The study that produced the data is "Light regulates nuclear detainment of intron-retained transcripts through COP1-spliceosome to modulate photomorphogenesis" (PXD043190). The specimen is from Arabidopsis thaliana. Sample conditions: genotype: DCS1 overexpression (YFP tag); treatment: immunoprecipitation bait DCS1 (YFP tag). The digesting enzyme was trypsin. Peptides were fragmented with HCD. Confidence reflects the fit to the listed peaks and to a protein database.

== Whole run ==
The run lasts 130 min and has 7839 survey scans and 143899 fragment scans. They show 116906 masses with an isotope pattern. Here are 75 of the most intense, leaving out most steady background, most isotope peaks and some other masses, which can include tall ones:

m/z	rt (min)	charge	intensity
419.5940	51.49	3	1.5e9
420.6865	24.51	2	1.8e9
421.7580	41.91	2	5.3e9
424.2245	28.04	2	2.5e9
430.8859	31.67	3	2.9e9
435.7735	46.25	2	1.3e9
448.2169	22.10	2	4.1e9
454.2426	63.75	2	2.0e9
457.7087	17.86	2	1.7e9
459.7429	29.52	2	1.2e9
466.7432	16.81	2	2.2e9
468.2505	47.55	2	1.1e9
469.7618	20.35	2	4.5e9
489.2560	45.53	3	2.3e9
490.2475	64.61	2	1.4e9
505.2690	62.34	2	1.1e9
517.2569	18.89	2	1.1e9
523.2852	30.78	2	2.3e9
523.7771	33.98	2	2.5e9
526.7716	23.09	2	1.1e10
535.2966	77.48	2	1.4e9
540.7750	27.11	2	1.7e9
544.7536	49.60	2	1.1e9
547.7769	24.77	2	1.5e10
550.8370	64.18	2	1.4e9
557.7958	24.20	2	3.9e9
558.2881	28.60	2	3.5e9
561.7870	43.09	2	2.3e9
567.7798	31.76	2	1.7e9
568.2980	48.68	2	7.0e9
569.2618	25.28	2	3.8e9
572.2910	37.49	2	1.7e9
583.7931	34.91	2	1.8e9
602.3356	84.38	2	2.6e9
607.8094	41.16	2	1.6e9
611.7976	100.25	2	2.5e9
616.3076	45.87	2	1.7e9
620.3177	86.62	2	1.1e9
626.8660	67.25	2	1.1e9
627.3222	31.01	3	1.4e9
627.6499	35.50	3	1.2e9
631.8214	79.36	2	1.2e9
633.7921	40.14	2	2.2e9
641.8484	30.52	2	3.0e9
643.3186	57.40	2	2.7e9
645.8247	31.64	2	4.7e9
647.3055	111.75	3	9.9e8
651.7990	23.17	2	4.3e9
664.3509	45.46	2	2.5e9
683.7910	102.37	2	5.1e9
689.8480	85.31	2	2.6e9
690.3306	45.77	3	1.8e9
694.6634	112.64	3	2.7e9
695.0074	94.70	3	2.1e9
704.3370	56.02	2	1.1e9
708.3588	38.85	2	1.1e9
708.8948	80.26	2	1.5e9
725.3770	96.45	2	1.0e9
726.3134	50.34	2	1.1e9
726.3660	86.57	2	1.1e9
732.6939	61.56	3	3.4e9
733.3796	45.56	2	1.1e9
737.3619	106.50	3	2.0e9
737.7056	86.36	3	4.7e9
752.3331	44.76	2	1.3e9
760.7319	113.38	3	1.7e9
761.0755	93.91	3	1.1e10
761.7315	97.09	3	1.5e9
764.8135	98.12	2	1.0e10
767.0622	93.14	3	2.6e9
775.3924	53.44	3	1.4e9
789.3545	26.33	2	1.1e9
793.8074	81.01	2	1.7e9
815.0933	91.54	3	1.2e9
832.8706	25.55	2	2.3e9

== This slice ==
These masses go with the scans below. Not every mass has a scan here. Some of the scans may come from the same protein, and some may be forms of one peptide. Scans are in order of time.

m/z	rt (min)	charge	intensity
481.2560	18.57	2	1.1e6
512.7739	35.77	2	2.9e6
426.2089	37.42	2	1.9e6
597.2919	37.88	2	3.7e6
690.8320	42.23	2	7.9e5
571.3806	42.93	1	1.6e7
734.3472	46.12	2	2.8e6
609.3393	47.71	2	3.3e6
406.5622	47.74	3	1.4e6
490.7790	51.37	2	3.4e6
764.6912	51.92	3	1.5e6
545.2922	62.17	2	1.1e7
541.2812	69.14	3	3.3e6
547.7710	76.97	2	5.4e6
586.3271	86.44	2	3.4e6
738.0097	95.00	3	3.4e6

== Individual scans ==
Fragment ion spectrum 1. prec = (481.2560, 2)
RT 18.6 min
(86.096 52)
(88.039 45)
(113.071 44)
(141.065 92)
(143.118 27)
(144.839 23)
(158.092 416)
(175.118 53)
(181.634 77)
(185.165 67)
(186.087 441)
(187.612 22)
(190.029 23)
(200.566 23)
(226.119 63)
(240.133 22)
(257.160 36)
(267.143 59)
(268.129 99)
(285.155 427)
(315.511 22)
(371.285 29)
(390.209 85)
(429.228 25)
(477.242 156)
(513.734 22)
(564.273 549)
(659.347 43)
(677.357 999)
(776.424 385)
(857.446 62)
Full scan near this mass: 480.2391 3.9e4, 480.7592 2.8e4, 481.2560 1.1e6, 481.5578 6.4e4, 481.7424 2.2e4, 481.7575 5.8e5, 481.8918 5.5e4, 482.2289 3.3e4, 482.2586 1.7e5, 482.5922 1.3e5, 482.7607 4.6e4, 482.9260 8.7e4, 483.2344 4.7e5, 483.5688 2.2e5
First choice: NAVLSSGASR, probability 0.99
Peaks accounted for: y1 (175.118) | y4 (390.209) | y5 (477.242) | y6 (564.273) | y7 (677.357) | y8 (776.424) | b2 (186.087) | b3 (285.155) | y7-H2O (659.347) | b3-H2O (267.143) | b3-NH3 (268.129) | a2 (158.092) | a3 (257.160) | imm(L/I) (86.096)

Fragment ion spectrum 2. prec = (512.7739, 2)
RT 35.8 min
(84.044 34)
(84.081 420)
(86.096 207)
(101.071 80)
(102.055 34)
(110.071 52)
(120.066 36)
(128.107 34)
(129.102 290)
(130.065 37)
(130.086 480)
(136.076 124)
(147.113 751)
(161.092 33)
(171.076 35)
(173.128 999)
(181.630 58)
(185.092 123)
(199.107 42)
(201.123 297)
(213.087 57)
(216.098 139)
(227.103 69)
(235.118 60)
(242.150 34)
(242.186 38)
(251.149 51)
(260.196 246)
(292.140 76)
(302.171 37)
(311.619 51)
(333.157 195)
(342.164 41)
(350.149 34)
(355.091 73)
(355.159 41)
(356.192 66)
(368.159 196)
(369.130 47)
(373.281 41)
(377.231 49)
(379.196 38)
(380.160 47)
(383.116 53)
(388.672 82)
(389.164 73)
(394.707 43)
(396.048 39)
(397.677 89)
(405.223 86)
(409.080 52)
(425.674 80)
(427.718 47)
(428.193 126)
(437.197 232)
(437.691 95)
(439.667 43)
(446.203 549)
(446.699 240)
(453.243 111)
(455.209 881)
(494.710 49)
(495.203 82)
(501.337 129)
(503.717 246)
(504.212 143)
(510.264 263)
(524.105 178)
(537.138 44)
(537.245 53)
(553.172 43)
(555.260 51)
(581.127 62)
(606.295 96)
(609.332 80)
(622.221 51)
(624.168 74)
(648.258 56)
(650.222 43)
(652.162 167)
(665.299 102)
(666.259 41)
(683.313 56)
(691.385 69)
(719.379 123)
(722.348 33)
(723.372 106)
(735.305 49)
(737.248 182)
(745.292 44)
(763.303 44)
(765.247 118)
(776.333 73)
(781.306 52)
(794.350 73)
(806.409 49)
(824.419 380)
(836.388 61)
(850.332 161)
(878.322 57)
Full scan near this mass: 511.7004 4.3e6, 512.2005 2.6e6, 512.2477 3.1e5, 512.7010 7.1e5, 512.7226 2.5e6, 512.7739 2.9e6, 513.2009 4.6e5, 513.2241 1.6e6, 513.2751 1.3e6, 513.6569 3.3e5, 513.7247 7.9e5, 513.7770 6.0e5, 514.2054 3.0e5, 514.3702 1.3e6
First choice: TVTNVGPHIS, probability 0.95
Peaks accounted for: y3 (356.192) | y4 (453.243) | y5 (510.264) | y6 (609.332) | y7 (723.372) | y8 (824.419) | b2 (201.123) | b3 (302.171) | b8 (806.409) | b8-H2O++ (394.707) | a2 (173.128) | internal GPH (292.140) | internal GPHI (405.223) | imm(L/I) (86.096) | imm(H) (110.071)

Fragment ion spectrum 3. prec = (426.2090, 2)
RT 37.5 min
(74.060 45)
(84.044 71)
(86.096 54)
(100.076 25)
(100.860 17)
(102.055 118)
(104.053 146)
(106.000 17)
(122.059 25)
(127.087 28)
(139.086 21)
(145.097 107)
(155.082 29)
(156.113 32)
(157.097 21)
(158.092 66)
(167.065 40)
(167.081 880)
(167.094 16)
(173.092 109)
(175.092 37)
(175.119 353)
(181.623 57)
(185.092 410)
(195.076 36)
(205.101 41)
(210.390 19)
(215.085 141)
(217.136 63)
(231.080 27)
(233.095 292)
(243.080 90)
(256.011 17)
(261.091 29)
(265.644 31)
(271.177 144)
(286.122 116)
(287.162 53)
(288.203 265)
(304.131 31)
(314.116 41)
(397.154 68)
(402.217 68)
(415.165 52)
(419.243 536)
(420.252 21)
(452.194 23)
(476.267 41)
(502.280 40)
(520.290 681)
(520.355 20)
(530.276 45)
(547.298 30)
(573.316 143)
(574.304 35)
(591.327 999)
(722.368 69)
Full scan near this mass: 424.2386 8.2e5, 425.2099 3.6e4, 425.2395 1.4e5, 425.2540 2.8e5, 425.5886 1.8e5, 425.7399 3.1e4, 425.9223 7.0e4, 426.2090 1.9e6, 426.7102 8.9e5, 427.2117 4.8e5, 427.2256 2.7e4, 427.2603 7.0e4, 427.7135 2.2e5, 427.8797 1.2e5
First choice: EMATMLR, probability 0.99
Peaks accounted for: y1 (175.119) | y2 (288.203) | y3 (419.243) | y4 (520.290) | y5 (591.327) | y6 (722.368) | b2 (261.091) | y1-NH3 (158.092) | y2-NH3 (271.177) | y3-NH3 (402.217) | y4-H2O (502.280) | y5-H2O (573.316) | y5-NH3 (574.304) | y5-H2O++ (287.162) | b2-H2O (243.080) | b3-H2O (314.116) | b4-H2O (415.165) | a1 (102.055) | a2 (233.095) | a3 (304.131) | internal AT-CO (145.097) | internal AT-H2O (155.082) | internal AT (173.092) | imm(T) (74.060) | imm(E-H2O) (84.044) | imm(L/I) (86.096) | imm(M) (104.053)

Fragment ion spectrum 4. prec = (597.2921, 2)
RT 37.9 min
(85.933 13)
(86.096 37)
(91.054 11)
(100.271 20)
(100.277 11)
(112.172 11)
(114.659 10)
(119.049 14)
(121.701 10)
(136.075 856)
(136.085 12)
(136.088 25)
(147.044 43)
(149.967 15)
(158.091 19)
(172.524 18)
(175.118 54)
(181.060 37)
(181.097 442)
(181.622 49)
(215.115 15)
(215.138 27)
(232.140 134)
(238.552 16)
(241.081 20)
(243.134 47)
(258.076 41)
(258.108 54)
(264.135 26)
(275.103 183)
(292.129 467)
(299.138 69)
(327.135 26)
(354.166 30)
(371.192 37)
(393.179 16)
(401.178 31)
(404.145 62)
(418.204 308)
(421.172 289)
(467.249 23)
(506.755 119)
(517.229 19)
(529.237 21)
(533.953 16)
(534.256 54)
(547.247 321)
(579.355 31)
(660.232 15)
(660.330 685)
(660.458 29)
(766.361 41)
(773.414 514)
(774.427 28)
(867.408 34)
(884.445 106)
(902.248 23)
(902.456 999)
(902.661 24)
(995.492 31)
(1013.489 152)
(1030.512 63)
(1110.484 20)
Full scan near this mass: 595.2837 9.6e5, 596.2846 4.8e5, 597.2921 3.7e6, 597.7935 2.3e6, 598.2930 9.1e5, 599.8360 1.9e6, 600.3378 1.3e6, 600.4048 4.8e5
First choice: YQEIIEGEGR, probability 0.99
Peaks accounted for: y1 (175.118) | y2 (232.140) | y4 (418.204) | y5 (547.247) | y6 (660.330) | y7 (773.414) | y8 (902.456) | y9 (1030.512) | b2 (292.129) | b3 (421.172) | b4 (534.256) | y1-NH3 (158.091) | y2-NH3 (215.115) | y4-NH3 (401.178) | y5-H2O (529.237) | y8-H2O (884.445) | y9-NH3 (1013.489) | y9-H2O++ (506.755) | b2-NH3 (275.103) | b3-NH3 (404.145) | b4-NH3 (517.229) | a2 (264.135) | a3 (393.179) | internal EI-CO (215.138) | internal EI (243.134) | internal QE (258.108) | internal QEI (371.192) | imm(L/I) (86.096) | imm(Y) (136.075)

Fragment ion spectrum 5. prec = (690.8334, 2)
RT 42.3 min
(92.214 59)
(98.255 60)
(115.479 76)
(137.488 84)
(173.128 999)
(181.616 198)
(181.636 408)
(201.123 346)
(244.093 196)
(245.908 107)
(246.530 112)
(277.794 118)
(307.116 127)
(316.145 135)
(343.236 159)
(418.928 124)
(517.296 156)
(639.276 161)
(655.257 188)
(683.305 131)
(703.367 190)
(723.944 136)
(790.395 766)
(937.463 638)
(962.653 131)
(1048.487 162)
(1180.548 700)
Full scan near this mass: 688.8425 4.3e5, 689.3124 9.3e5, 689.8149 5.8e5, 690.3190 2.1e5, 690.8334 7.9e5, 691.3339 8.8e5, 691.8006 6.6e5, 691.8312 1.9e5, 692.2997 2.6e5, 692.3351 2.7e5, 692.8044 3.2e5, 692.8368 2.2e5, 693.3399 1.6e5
First choice: TVDQFSGESSPVK, probability 0.99
Peaks accounted for: y3 (343.236) | y5 (517.296) | y7 (703.367) | y8 (790.395) | y9 (937.463) | y11 (1180.548) | b2 (201.123) | b3 (316.145) | y10-NH3 (1048.487) | a2 (173.128) | internal DQ (244.093)

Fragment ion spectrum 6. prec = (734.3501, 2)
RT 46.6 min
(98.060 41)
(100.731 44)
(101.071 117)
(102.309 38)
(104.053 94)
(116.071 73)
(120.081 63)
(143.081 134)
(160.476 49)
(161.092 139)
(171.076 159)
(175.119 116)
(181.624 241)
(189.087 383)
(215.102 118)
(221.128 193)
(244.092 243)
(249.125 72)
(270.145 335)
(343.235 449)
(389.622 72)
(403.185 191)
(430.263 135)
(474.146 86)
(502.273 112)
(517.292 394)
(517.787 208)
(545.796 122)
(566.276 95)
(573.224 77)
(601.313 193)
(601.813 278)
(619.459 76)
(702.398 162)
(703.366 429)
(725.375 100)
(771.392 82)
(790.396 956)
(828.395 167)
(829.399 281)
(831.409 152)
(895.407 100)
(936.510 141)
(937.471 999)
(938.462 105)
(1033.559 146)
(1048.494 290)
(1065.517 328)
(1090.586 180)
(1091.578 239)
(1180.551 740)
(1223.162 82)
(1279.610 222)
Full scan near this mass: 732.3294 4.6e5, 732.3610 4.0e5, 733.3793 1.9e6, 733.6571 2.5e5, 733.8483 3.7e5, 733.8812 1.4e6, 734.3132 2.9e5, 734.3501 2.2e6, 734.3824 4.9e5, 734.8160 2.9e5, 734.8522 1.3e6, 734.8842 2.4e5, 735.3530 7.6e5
Against scan 5, this peptide measures about 87.03 Da heavier. Recurring here: scan 5's y3, y5, y7, y8, y9 and y11. Shifted by that mass: scan 5's b3 to 403.185 (b4 here).
First choice: STVDQFSGESSPVK, probability 0.99
Peaks accounted for: y3 (343.235) | y4 (430.263) | y5 (517.292) | y7 (703.366) | y8 (790.396) | y9 (937.471) | y10 (1065.517) | y11 (1180.551) | y12 (1279.610) | b2 (189.087) | b4 (403.185) | y10-NH3 (1048.494) | b2-H2O (171.076) | b3-H2O (270.145) | a2 (161.092) | internal VD (215.102) | internal DQ (244.092) | imm(Q) (101.071) | imm(F) (120.081)

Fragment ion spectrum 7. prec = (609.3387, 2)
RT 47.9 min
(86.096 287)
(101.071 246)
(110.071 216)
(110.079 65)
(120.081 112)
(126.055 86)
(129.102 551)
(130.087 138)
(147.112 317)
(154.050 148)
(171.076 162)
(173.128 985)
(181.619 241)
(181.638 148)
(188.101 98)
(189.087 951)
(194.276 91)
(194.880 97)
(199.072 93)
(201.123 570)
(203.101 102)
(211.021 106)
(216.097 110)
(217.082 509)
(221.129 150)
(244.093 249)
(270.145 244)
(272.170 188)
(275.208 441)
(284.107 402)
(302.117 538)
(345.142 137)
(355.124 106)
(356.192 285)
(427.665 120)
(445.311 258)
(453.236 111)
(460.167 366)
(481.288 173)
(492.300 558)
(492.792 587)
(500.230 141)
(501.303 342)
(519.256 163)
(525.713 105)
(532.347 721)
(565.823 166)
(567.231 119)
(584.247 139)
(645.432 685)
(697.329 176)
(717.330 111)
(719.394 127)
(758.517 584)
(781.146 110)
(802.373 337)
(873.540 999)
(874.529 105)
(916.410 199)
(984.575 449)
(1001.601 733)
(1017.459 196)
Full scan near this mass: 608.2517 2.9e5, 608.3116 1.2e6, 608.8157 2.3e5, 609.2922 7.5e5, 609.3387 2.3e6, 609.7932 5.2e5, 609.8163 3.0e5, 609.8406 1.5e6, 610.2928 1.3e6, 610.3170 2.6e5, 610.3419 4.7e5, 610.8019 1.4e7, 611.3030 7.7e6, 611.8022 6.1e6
First choice: SEQDLLSGIKK, probability 0.99
Peaks accounted for: y1 (147.112) | y2 (275.208) | y4 (445.311) | y5 (532.347) | y6 (645.432) | y7 (758.517) | y8 (873.540) | y9 (1001.601) | y9++ (501.303) | y10++ (565.823) | b2 (217.082) | b3 (345.142) | b4 (460.167) | y1-H2O (129.102) | y1-NH3 (130.087) | y9-NH3 (984.575) | y9-H2O++ (492.300) | y9-NH3++ (492.792) | b2-H2O (199.072) | a2 (189.087) | internal LS-CO (173.128) | internal LS (201.123) | internal QD-CO (216.097) | internal QD (244.093) | imm(L/I) (86.096) | imm(Q) (101.071)

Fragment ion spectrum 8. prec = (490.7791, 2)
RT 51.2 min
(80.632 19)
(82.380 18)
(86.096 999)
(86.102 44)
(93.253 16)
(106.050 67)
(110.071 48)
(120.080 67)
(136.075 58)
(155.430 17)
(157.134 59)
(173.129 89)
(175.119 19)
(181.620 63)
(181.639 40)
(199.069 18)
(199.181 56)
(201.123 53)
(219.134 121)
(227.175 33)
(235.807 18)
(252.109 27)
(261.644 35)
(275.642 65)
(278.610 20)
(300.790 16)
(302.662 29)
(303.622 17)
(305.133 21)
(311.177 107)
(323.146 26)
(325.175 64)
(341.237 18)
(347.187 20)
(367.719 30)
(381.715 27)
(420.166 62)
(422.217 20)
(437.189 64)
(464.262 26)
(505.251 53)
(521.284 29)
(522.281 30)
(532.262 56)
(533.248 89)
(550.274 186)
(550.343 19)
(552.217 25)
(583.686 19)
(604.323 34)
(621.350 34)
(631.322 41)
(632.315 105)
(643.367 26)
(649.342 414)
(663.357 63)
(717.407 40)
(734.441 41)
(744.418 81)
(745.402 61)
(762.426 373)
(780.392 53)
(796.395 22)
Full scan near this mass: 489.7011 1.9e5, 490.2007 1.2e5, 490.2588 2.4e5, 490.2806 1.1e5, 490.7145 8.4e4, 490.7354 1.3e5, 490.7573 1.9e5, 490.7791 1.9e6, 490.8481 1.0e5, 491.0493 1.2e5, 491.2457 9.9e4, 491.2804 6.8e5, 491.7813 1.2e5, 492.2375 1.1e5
First choice: QGHNIVLIS, probability 0.99
Peaks accounted for: y1 (106.050) | y2 (219.134) | b3 (323.146) | b4 (437.189) | b5 (550.274) | b5++ (275.642) | b6 (649.342) | b6++ (325.175) | b7 (762.426) | b7++ (381.715) | y2-H2O (201.123) | b3-H2O (305.133) | b4-NH3 (420.166) | b5-H2O (532.262) | b5-NH3 (533.248) | b6-NH3 (632.315) | b7-H2O (744.418) | b7-NH3 (745.402) | a5 (522.281) | a6 (621.350) | internal LI-CO (199.181) | internal LI (227.175) | internal HN (252.109) | internal GHNI (422.217) | internal HNIV (464.262) | imm(L/I) (86.096) | imm(H) (110.071)

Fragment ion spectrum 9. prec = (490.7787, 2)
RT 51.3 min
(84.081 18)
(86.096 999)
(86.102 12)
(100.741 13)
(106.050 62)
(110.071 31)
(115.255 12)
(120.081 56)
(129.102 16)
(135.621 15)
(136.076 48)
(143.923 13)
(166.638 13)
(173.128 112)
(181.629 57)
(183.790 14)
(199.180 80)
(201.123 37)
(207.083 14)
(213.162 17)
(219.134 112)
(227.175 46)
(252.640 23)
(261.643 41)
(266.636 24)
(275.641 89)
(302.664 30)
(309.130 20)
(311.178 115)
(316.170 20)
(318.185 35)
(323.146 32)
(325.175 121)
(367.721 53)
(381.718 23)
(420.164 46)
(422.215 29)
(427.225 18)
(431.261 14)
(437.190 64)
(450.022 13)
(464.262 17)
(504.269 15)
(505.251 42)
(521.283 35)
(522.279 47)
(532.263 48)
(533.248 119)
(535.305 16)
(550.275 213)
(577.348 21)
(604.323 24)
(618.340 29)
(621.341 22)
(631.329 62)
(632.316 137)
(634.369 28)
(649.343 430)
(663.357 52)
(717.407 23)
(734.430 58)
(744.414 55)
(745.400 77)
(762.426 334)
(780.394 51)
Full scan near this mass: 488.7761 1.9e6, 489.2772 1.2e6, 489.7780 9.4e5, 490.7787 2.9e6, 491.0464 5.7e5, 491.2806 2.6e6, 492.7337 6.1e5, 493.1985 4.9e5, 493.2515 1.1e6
Same precursor as scan 8 and at about the same time. Recurring here: that scan's b5, b5++, b6, b6++, b7, b7++, y1 and y2.
First choice: QGHNIVLIS, probability 0.99
Peaks accounted for: y1 (106.050) | y2 (219.134) | b3 (323.146) | b4 (437.190) | b5 (550.275) | b5++ (275.641) | b6 (649.343) | b6++ (325.175) | b7 (762.426) | b7++ (381.718) | y2-H2O (201.123) | b4-NH3 (420.164) | b5-H2O (532.263) | b5-NH3 (533.248) | b5-H2O++ (266.636) | b6-H2O (631.329) | b6-NH3 (632.316) | b6-H2O++ (316.170) | b7-H2O (744.414) | b7-NH3 (745.400) | a5 (522.279) | a7 (734.430) | internal LI-CO (199.180) | internal IV (213.162) | internal LI (227.175) | internal GHN (309.130) | internal GHNI (422.215) | internal HNIV (464.262) | imm(L/I) (86.096) | imm(H) (110.071)

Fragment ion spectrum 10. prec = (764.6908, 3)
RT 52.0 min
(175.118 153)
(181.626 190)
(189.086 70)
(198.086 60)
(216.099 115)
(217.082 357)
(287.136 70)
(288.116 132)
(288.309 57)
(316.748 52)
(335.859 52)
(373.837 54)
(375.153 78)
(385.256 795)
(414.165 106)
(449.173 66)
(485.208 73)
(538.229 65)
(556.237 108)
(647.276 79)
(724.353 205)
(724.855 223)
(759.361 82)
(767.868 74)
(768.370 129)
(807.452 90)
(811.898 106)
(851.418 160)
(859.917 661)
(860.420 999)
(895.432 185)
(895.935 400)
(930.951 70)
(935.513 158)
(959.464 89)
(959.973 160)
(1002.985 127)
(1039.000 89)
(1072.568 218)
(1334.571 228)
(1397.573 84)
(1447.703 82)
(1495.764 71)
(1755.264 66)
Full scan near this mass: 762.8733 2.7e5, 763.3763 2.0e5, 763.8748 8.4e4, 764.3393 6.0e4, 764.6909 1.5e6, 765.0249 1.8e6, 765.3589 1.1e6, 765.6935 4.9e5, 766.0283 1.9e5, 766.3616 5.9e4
First choice: TDASGAAPSSPYDHGAGHIDPLR, probability 0.99
Peaks accounted for: y1 (175.118) | y3 (385.256) | y7 (807.452) | y9 (935.513) | y10 (1072.568) | y13 (1447.703) | y13++ (724.353) | y14++ (767.868) | y16++ (859.917) | y17++ (895.432) | y18++ (930.951) | y19++ (959.464) | y20++ (1002.985) | b2 (217.082) | b3 (288.116) | b4 (375.153) | y14-NH3++ (759.361) | y16-NH3++ (851.418) | b5-H2O (414.165) | b6-H2O (485.208) | b7-H2O (556.237) | a2 (189.086) | internal ASG-H2O (198.086) | internal ASG (216.099) | internal ASGA (287.136) | y13++ isotope (724.855) | y14++ isotope (768.370) | y16++ isotope (860.420) | y19++ isotope (959.973)

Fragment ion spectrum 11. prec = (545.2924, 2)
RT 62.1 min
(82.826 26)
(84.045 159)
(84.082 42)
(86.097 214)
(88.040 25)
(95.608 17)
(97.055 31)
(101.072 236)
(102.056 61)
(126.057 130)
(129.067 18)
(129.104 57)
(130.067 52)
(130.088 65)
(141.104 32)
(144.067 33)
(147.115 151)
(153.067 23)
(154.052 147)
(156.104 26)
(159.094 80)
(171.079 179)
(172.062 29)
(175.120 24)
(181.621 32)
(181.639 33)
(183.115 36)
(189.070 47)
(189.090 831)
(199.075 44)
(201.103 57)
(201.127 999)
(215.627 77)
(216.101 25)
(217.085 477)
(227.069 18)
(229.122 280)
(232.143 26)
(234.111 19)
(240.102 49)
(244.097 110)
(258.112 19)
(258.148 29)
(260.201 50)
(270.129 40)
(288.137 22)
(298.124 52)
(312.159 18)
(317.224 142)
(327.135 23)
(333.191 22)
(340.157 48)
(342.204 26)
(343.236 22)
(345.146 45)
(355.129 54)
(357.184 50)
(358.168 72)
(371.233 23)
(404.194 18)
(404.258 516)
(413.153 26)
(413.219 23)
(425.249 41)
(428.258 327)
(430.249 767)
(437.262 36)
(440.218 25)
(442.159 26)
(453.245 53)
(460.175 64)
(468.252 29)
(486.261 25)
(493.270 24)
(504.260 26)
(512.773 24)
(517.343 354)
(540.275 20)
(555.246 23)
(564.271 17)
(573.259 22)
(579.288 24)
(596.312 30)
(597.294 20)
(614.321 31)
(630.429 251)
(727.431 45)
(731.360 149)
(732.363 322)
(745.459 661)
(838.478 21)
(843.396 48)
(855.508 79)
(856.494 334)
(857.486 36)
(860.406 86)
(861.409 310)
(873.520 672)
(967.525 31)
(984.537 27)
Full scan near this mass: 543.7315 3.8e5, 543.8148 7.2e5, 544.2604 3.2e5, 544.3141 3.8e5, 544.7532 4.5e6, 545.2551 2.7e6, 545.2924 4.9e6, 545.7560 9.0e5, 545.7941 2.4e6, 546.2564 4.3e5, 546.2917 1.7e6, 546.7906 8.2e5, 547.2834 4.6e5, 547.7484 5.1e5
Compared with scan 7, this peptide measures about 128.09 Da lighter. Recurring here: scan 7's b2, b3, b4 and y1. Moved by the same mass: scan 7's y4 to 317.224 (y3 here), y5 to 404.258 (y4 here), y6 to 517.343 (y5 here), y7 to 630.429 (y6 here), y8 to 745.459 (y7 here).
First choice: SEQDLLSGIK, probability 0.99
Peaks accounted for: y1 (147.115) | y2 (260.201) | y3 (317.224) | y4 (404.258) | y5 (517.343) | y6 (630.429) | y7 (745.459) | y8 (873.520) | y8++ (437.262) | b2 (217.085) | b3 (345.146) | b4 (460.175) | b5 (573.259) | y1-H2O (129.104) | y1-NH3 (130.088) | y8-H2O (855.508) | y8-NH3 (856.494) | y8-H2O++ (428.258) | y9-NH3++ (493.270) | b2-H2O (199.075) | b3-H2O (327.135) | b5-H2O (555.246) | a2 (189.090) | internal LS-H2O (183.115) | internal LS (201.127) | internal QD-CO (216.101) | internal DL (229.122) | internal EQ-H2O (240.102) | internal QD (244.097) | internal EQ (258.112) | internal LSG (258.148) | internal QDL (357.184) | internal LLSG (371.233) | imm(E-H2O) (84.045) | imm(K-NH3) (84.082) | imm(L/I) (86.097) | imm(D) (88.040) | imm(Q) (101.072) | imm(E) (102.056)

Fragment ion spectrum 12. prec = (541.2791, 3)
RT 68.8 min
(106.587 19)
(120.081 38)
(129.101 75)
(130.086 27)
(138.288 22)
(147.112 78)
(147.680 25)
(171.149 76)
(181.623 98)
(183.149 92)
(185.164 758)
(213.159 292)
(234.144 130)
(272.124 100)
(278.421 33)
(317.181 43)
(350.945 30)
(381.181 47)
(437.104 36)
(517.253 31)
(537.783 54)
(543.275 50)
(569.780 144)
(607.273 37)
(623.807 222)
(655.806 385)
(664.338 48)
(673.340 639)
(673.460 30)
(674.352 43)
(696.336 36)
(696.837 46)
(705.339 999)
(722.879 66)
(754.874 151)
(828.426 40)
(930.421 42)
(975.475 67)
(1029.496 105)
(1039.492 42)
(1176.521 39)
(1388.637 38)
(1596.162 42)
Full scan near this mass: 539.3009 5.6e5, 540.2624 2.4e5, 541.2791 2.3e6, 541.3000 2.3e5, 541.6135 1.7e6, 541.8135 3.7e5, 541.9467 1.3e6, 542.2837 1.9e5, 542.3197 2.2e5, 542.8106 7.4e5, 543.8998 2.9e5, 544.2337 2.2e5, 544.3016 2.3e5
First choice: LVVGDVFREPEM[Oxidation]SK, probability 0.99
Peaks accounted for: y1 (147.112) | y2 (234.144) | y3 (381.181) | y5 (607.273) | y8 (1039.492) | y9++ (569.780) | y11++ (655.806) | y12++ (705.339) | y13++ (754.874) | b2 (213.159) | y1-H2O (129.101) | y1-NH3 (130.086) | y3-CH4SO (317.181) | y5-CH4SO (543.275) | y9-CH4SO++ (537.783) | y11-CH4SO++ (623.807) | y12-CH4SO++ (673.340) | y12-H2O++ (696.336) | a2 (185.164) | internal VGD (272.124) | imm(F) (120.081) | y12-H2O++ isotope (696.837)

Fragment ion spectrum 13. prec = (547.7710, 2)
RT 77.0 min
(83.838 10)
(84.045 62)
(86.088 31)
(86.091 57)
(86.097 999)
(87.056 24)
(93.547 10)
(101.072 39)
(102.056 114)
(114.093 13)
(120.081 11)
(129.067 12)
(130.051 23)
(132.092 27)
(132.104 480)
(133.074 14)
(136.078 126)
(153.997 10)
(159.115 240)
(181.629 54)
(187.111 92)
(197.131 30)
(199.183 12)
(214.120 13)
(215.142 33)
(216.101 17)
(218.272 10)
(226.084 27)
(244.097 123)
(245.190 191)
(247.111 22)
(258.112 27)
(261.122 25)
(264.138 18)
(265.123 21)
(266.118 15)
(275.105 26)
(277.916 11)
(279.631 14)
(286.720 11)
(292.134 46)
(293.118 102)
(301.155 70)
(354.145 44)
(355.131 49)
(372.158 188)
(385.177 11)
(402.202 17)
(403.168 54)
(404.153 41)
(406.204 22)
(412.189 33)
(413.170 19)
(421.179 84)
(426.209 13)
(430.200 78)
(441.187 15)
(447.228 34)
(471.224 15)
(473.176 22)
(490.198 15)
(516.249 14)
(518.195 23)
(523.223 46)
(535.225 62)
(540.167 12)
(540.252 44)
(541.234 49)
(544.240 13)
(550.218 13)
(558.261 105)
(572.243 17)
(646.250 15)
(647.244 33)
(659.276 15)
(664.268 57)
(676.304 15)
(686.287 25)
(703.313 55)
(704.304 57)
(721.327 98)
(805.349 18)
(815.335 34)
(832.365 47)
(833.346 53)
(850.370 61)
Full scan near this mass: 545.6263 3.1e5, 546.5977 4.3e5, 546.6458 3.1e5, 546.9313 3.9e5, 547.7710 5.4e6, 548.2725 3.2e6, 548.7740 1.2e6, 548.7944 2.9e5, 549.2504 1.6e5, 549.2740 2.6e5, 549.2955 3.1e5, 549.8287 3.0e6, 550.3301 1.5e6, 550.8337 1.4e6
First choice: SVNEQYEIL, probability 0.99
Peaks accounted for: y1 (132.104) | y2 (245.190) | b2 (187.111) | b3 (301.155) | b4 (430.200) | b5 (558.261) | b6 (721.327) | b7 (850.370) | y1-H2O (114.093) | b4-H2O (412.189) | b4-NH3 (413.170) | b5-H2O (540.252) | b5-NH3 (541.234) | b6-H2O (703.313) | b6-NH3 (704.304) | b7-H2O (832.365) | b7-NH3 (833.346) | a2 (159.115) | a4 (402.202) | internal NE-CO (216.101) | internal NE-H2O (226.084) | internal NE (244.097) | internal EQ (258.112) | internal QY-CO (264.138) | internal YE-CO (265.123) | internal YE-H2O (275.105) | internal QY (292.134) | internal YE (293.118) | internal NEQ-H2O (354.145) | internal NEQ (372.158) | internal EQY-H2O (403.168) | internal YEI (406.204) | internal EQY (421.179) | internal VNEQ (471.224) | internal NEQY (535.225) | imm(E-H2O) (84.045) | imm(L/I) (86.097) | imm(N) (87.056) | imm(Q) (101.072) | imm(E) (102.056) | imm(Y) (136.078)

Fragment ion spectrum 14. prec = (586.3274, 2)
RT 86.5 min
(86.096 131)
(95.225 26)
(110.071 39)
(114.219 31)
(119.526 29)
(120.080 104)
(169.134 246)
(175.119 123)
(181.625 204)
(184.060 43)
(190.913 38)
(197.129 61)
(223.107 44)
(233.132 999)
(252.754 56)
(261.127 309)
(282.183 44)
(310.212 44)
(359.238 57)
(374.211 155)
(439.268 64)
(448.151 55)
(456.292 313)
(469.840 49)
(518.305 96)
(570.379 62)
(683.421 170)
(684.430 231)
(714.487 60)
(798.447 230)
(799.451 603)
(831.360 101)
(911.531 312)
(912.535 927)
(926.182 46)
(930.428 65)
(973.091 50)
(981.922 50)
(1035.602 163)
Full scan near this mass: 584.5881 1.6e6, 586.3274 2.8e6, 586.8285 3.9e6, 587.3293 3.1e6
First choice: M[Oxidation]ILDNLPALR, probability 0.99
Peaks accounted for: y1 (175.119) | y3 (359.238) | y4 (456.292) | y6 (683.421) | y7 (798.447) | y8 (911.531) | b2 (261.127) | b3 (374.211) | y4-NH3 (439.268) | b2-CH4SO (197.129) | b3-CH4SO (310.212) | a2 (233.132) | internal LPA (282.183) | imm(L/I) (86.096)

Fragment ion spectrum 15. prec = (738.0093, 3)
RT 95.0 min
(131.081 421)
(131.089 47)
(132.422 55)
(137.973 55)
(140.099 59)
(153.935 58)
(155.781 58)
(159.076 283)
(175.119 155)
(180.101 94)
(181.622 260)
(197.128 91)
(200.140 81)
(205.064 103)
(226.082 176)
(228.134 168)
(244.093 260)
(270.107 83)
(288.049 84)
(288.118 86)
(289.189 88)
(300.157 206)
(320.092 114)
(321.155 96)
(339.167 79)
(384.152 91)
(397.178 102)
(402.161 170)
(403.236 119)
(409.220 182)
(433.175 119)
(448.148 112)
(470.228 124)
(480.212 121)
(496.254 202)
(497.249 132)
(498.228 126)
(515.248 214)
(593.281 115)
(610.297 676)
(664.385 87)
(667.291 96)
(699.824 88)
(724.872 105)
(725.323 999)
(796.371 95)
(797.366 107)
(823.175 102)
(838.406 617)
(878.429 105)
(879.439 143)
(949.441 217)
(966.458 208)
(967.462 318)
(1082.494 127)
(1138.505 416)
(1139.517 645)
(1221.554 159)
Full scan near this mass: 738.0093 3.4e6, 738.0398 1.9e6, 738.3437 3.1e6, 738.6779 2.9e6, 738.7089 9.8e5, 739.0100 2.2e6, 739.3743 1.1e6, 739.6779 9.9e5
First choice: SAENLGELLM[Oxidation]GDQIDNSAYR, probability 0.99
Peaks accounted for: y1 (175.119) | y3 (409.220) | y4 (496.254) | y5 (610.297) | y6 (725.323) | y7 (838.406) | y8 (966.458) | y10 (1138.505) | y12++ (699.824) | b2 (159.076) | b3 (288.118) | b4 (402.161) | b5 (515.248) | y2-NH3 (321.155) | y8-NH3 (949.441) | y11-CH4SO (1221.554) | b3-H2O (270.107) | b4-H2O (384.152) | b5-NH3 (498.228) | b8-H2O (796.371) | b8-NH3 (797.366) | a2 (131.081) | internal NL-CO (200.140) | internal M[Oxidation]G (205.064) | internal EN-H2O (226.082) | internal NL (228.134) | internal EN (244.093) | internal LGE (300.157) | internal M[Oxidation]GD (320.092) | internal LM[Oxidation]GD (433.175) | internal M[Oxidation]GDQ (448.148)

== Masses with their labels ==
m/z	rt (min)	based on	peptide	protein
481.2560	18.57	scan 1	NAVLSSGASR	ATS1
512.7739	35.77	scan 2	TVTNVGPHIS	SBT1.3
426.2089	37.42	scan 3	EMATMLR	ATS1
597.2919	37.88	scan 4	YQEIIEGEGR	FKBP16-1
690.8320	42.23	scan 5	TVDQFSGESSPVK	FKBP16-1
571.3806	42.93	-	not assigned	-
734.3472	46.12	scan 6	STVDQFSGESSPVK	FKBP16-1
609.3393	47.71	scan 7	SEQDLLSGIKK	ATS1
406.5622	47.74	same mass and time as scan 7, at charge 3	SEQDLLSGIKK	ATS1
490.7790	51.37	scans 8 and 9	QGHNIVLIS	ATS1
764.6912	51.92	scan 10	TDASGAAPSSPYDHGAGHIDPLR	SBT1.3
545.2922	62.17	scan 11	SEQDLLSGIK	ATS1
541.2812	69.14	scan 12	LVVGDVFREPEM[Oxidation]SK	TMN12
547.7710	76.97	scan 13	SVNEQYEIL	ATS1
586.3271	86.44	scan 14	M[Oxidation]ILDNLPALR	TMN12
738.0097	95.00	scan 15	SAENLGELLM[Oxidation]GDQIDNSAYR	TMN12

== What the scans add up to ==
- Scans 1, 3, 7, 8, 9, 11 and 13: 6 peptides of Glycerol-3-phosphate acyltransferase, chloroplastic (ATS1, Q43307). These scans cover residues 103-113, 137-146, 219-227, 305-311 and 427-435 of its 459 residues.
- Scans 2 and 10: 2 peptides of Subtilisin-like protease SBT1.3 (SBT1.3, Q9FLI4). These scans cover residues 604-626 and 700-709 of its 780 residues.
- Scans 4, 5 and 6: 3 peptides of Peptidyl-prolyl cis-trans isomerase FKBP16-1, chloroplastic (FKBP16-1, Q944B0). These scans cover residues 90-99 and 123-136 of its 207 residues.
- Scans 12, 14 and 15: 3 peptides of Transmembrane 9 superfamily member 12 (TMN12, F4JRE0). These scans cover residues 70-89, 126-135 and 338-351 of its 652 residues.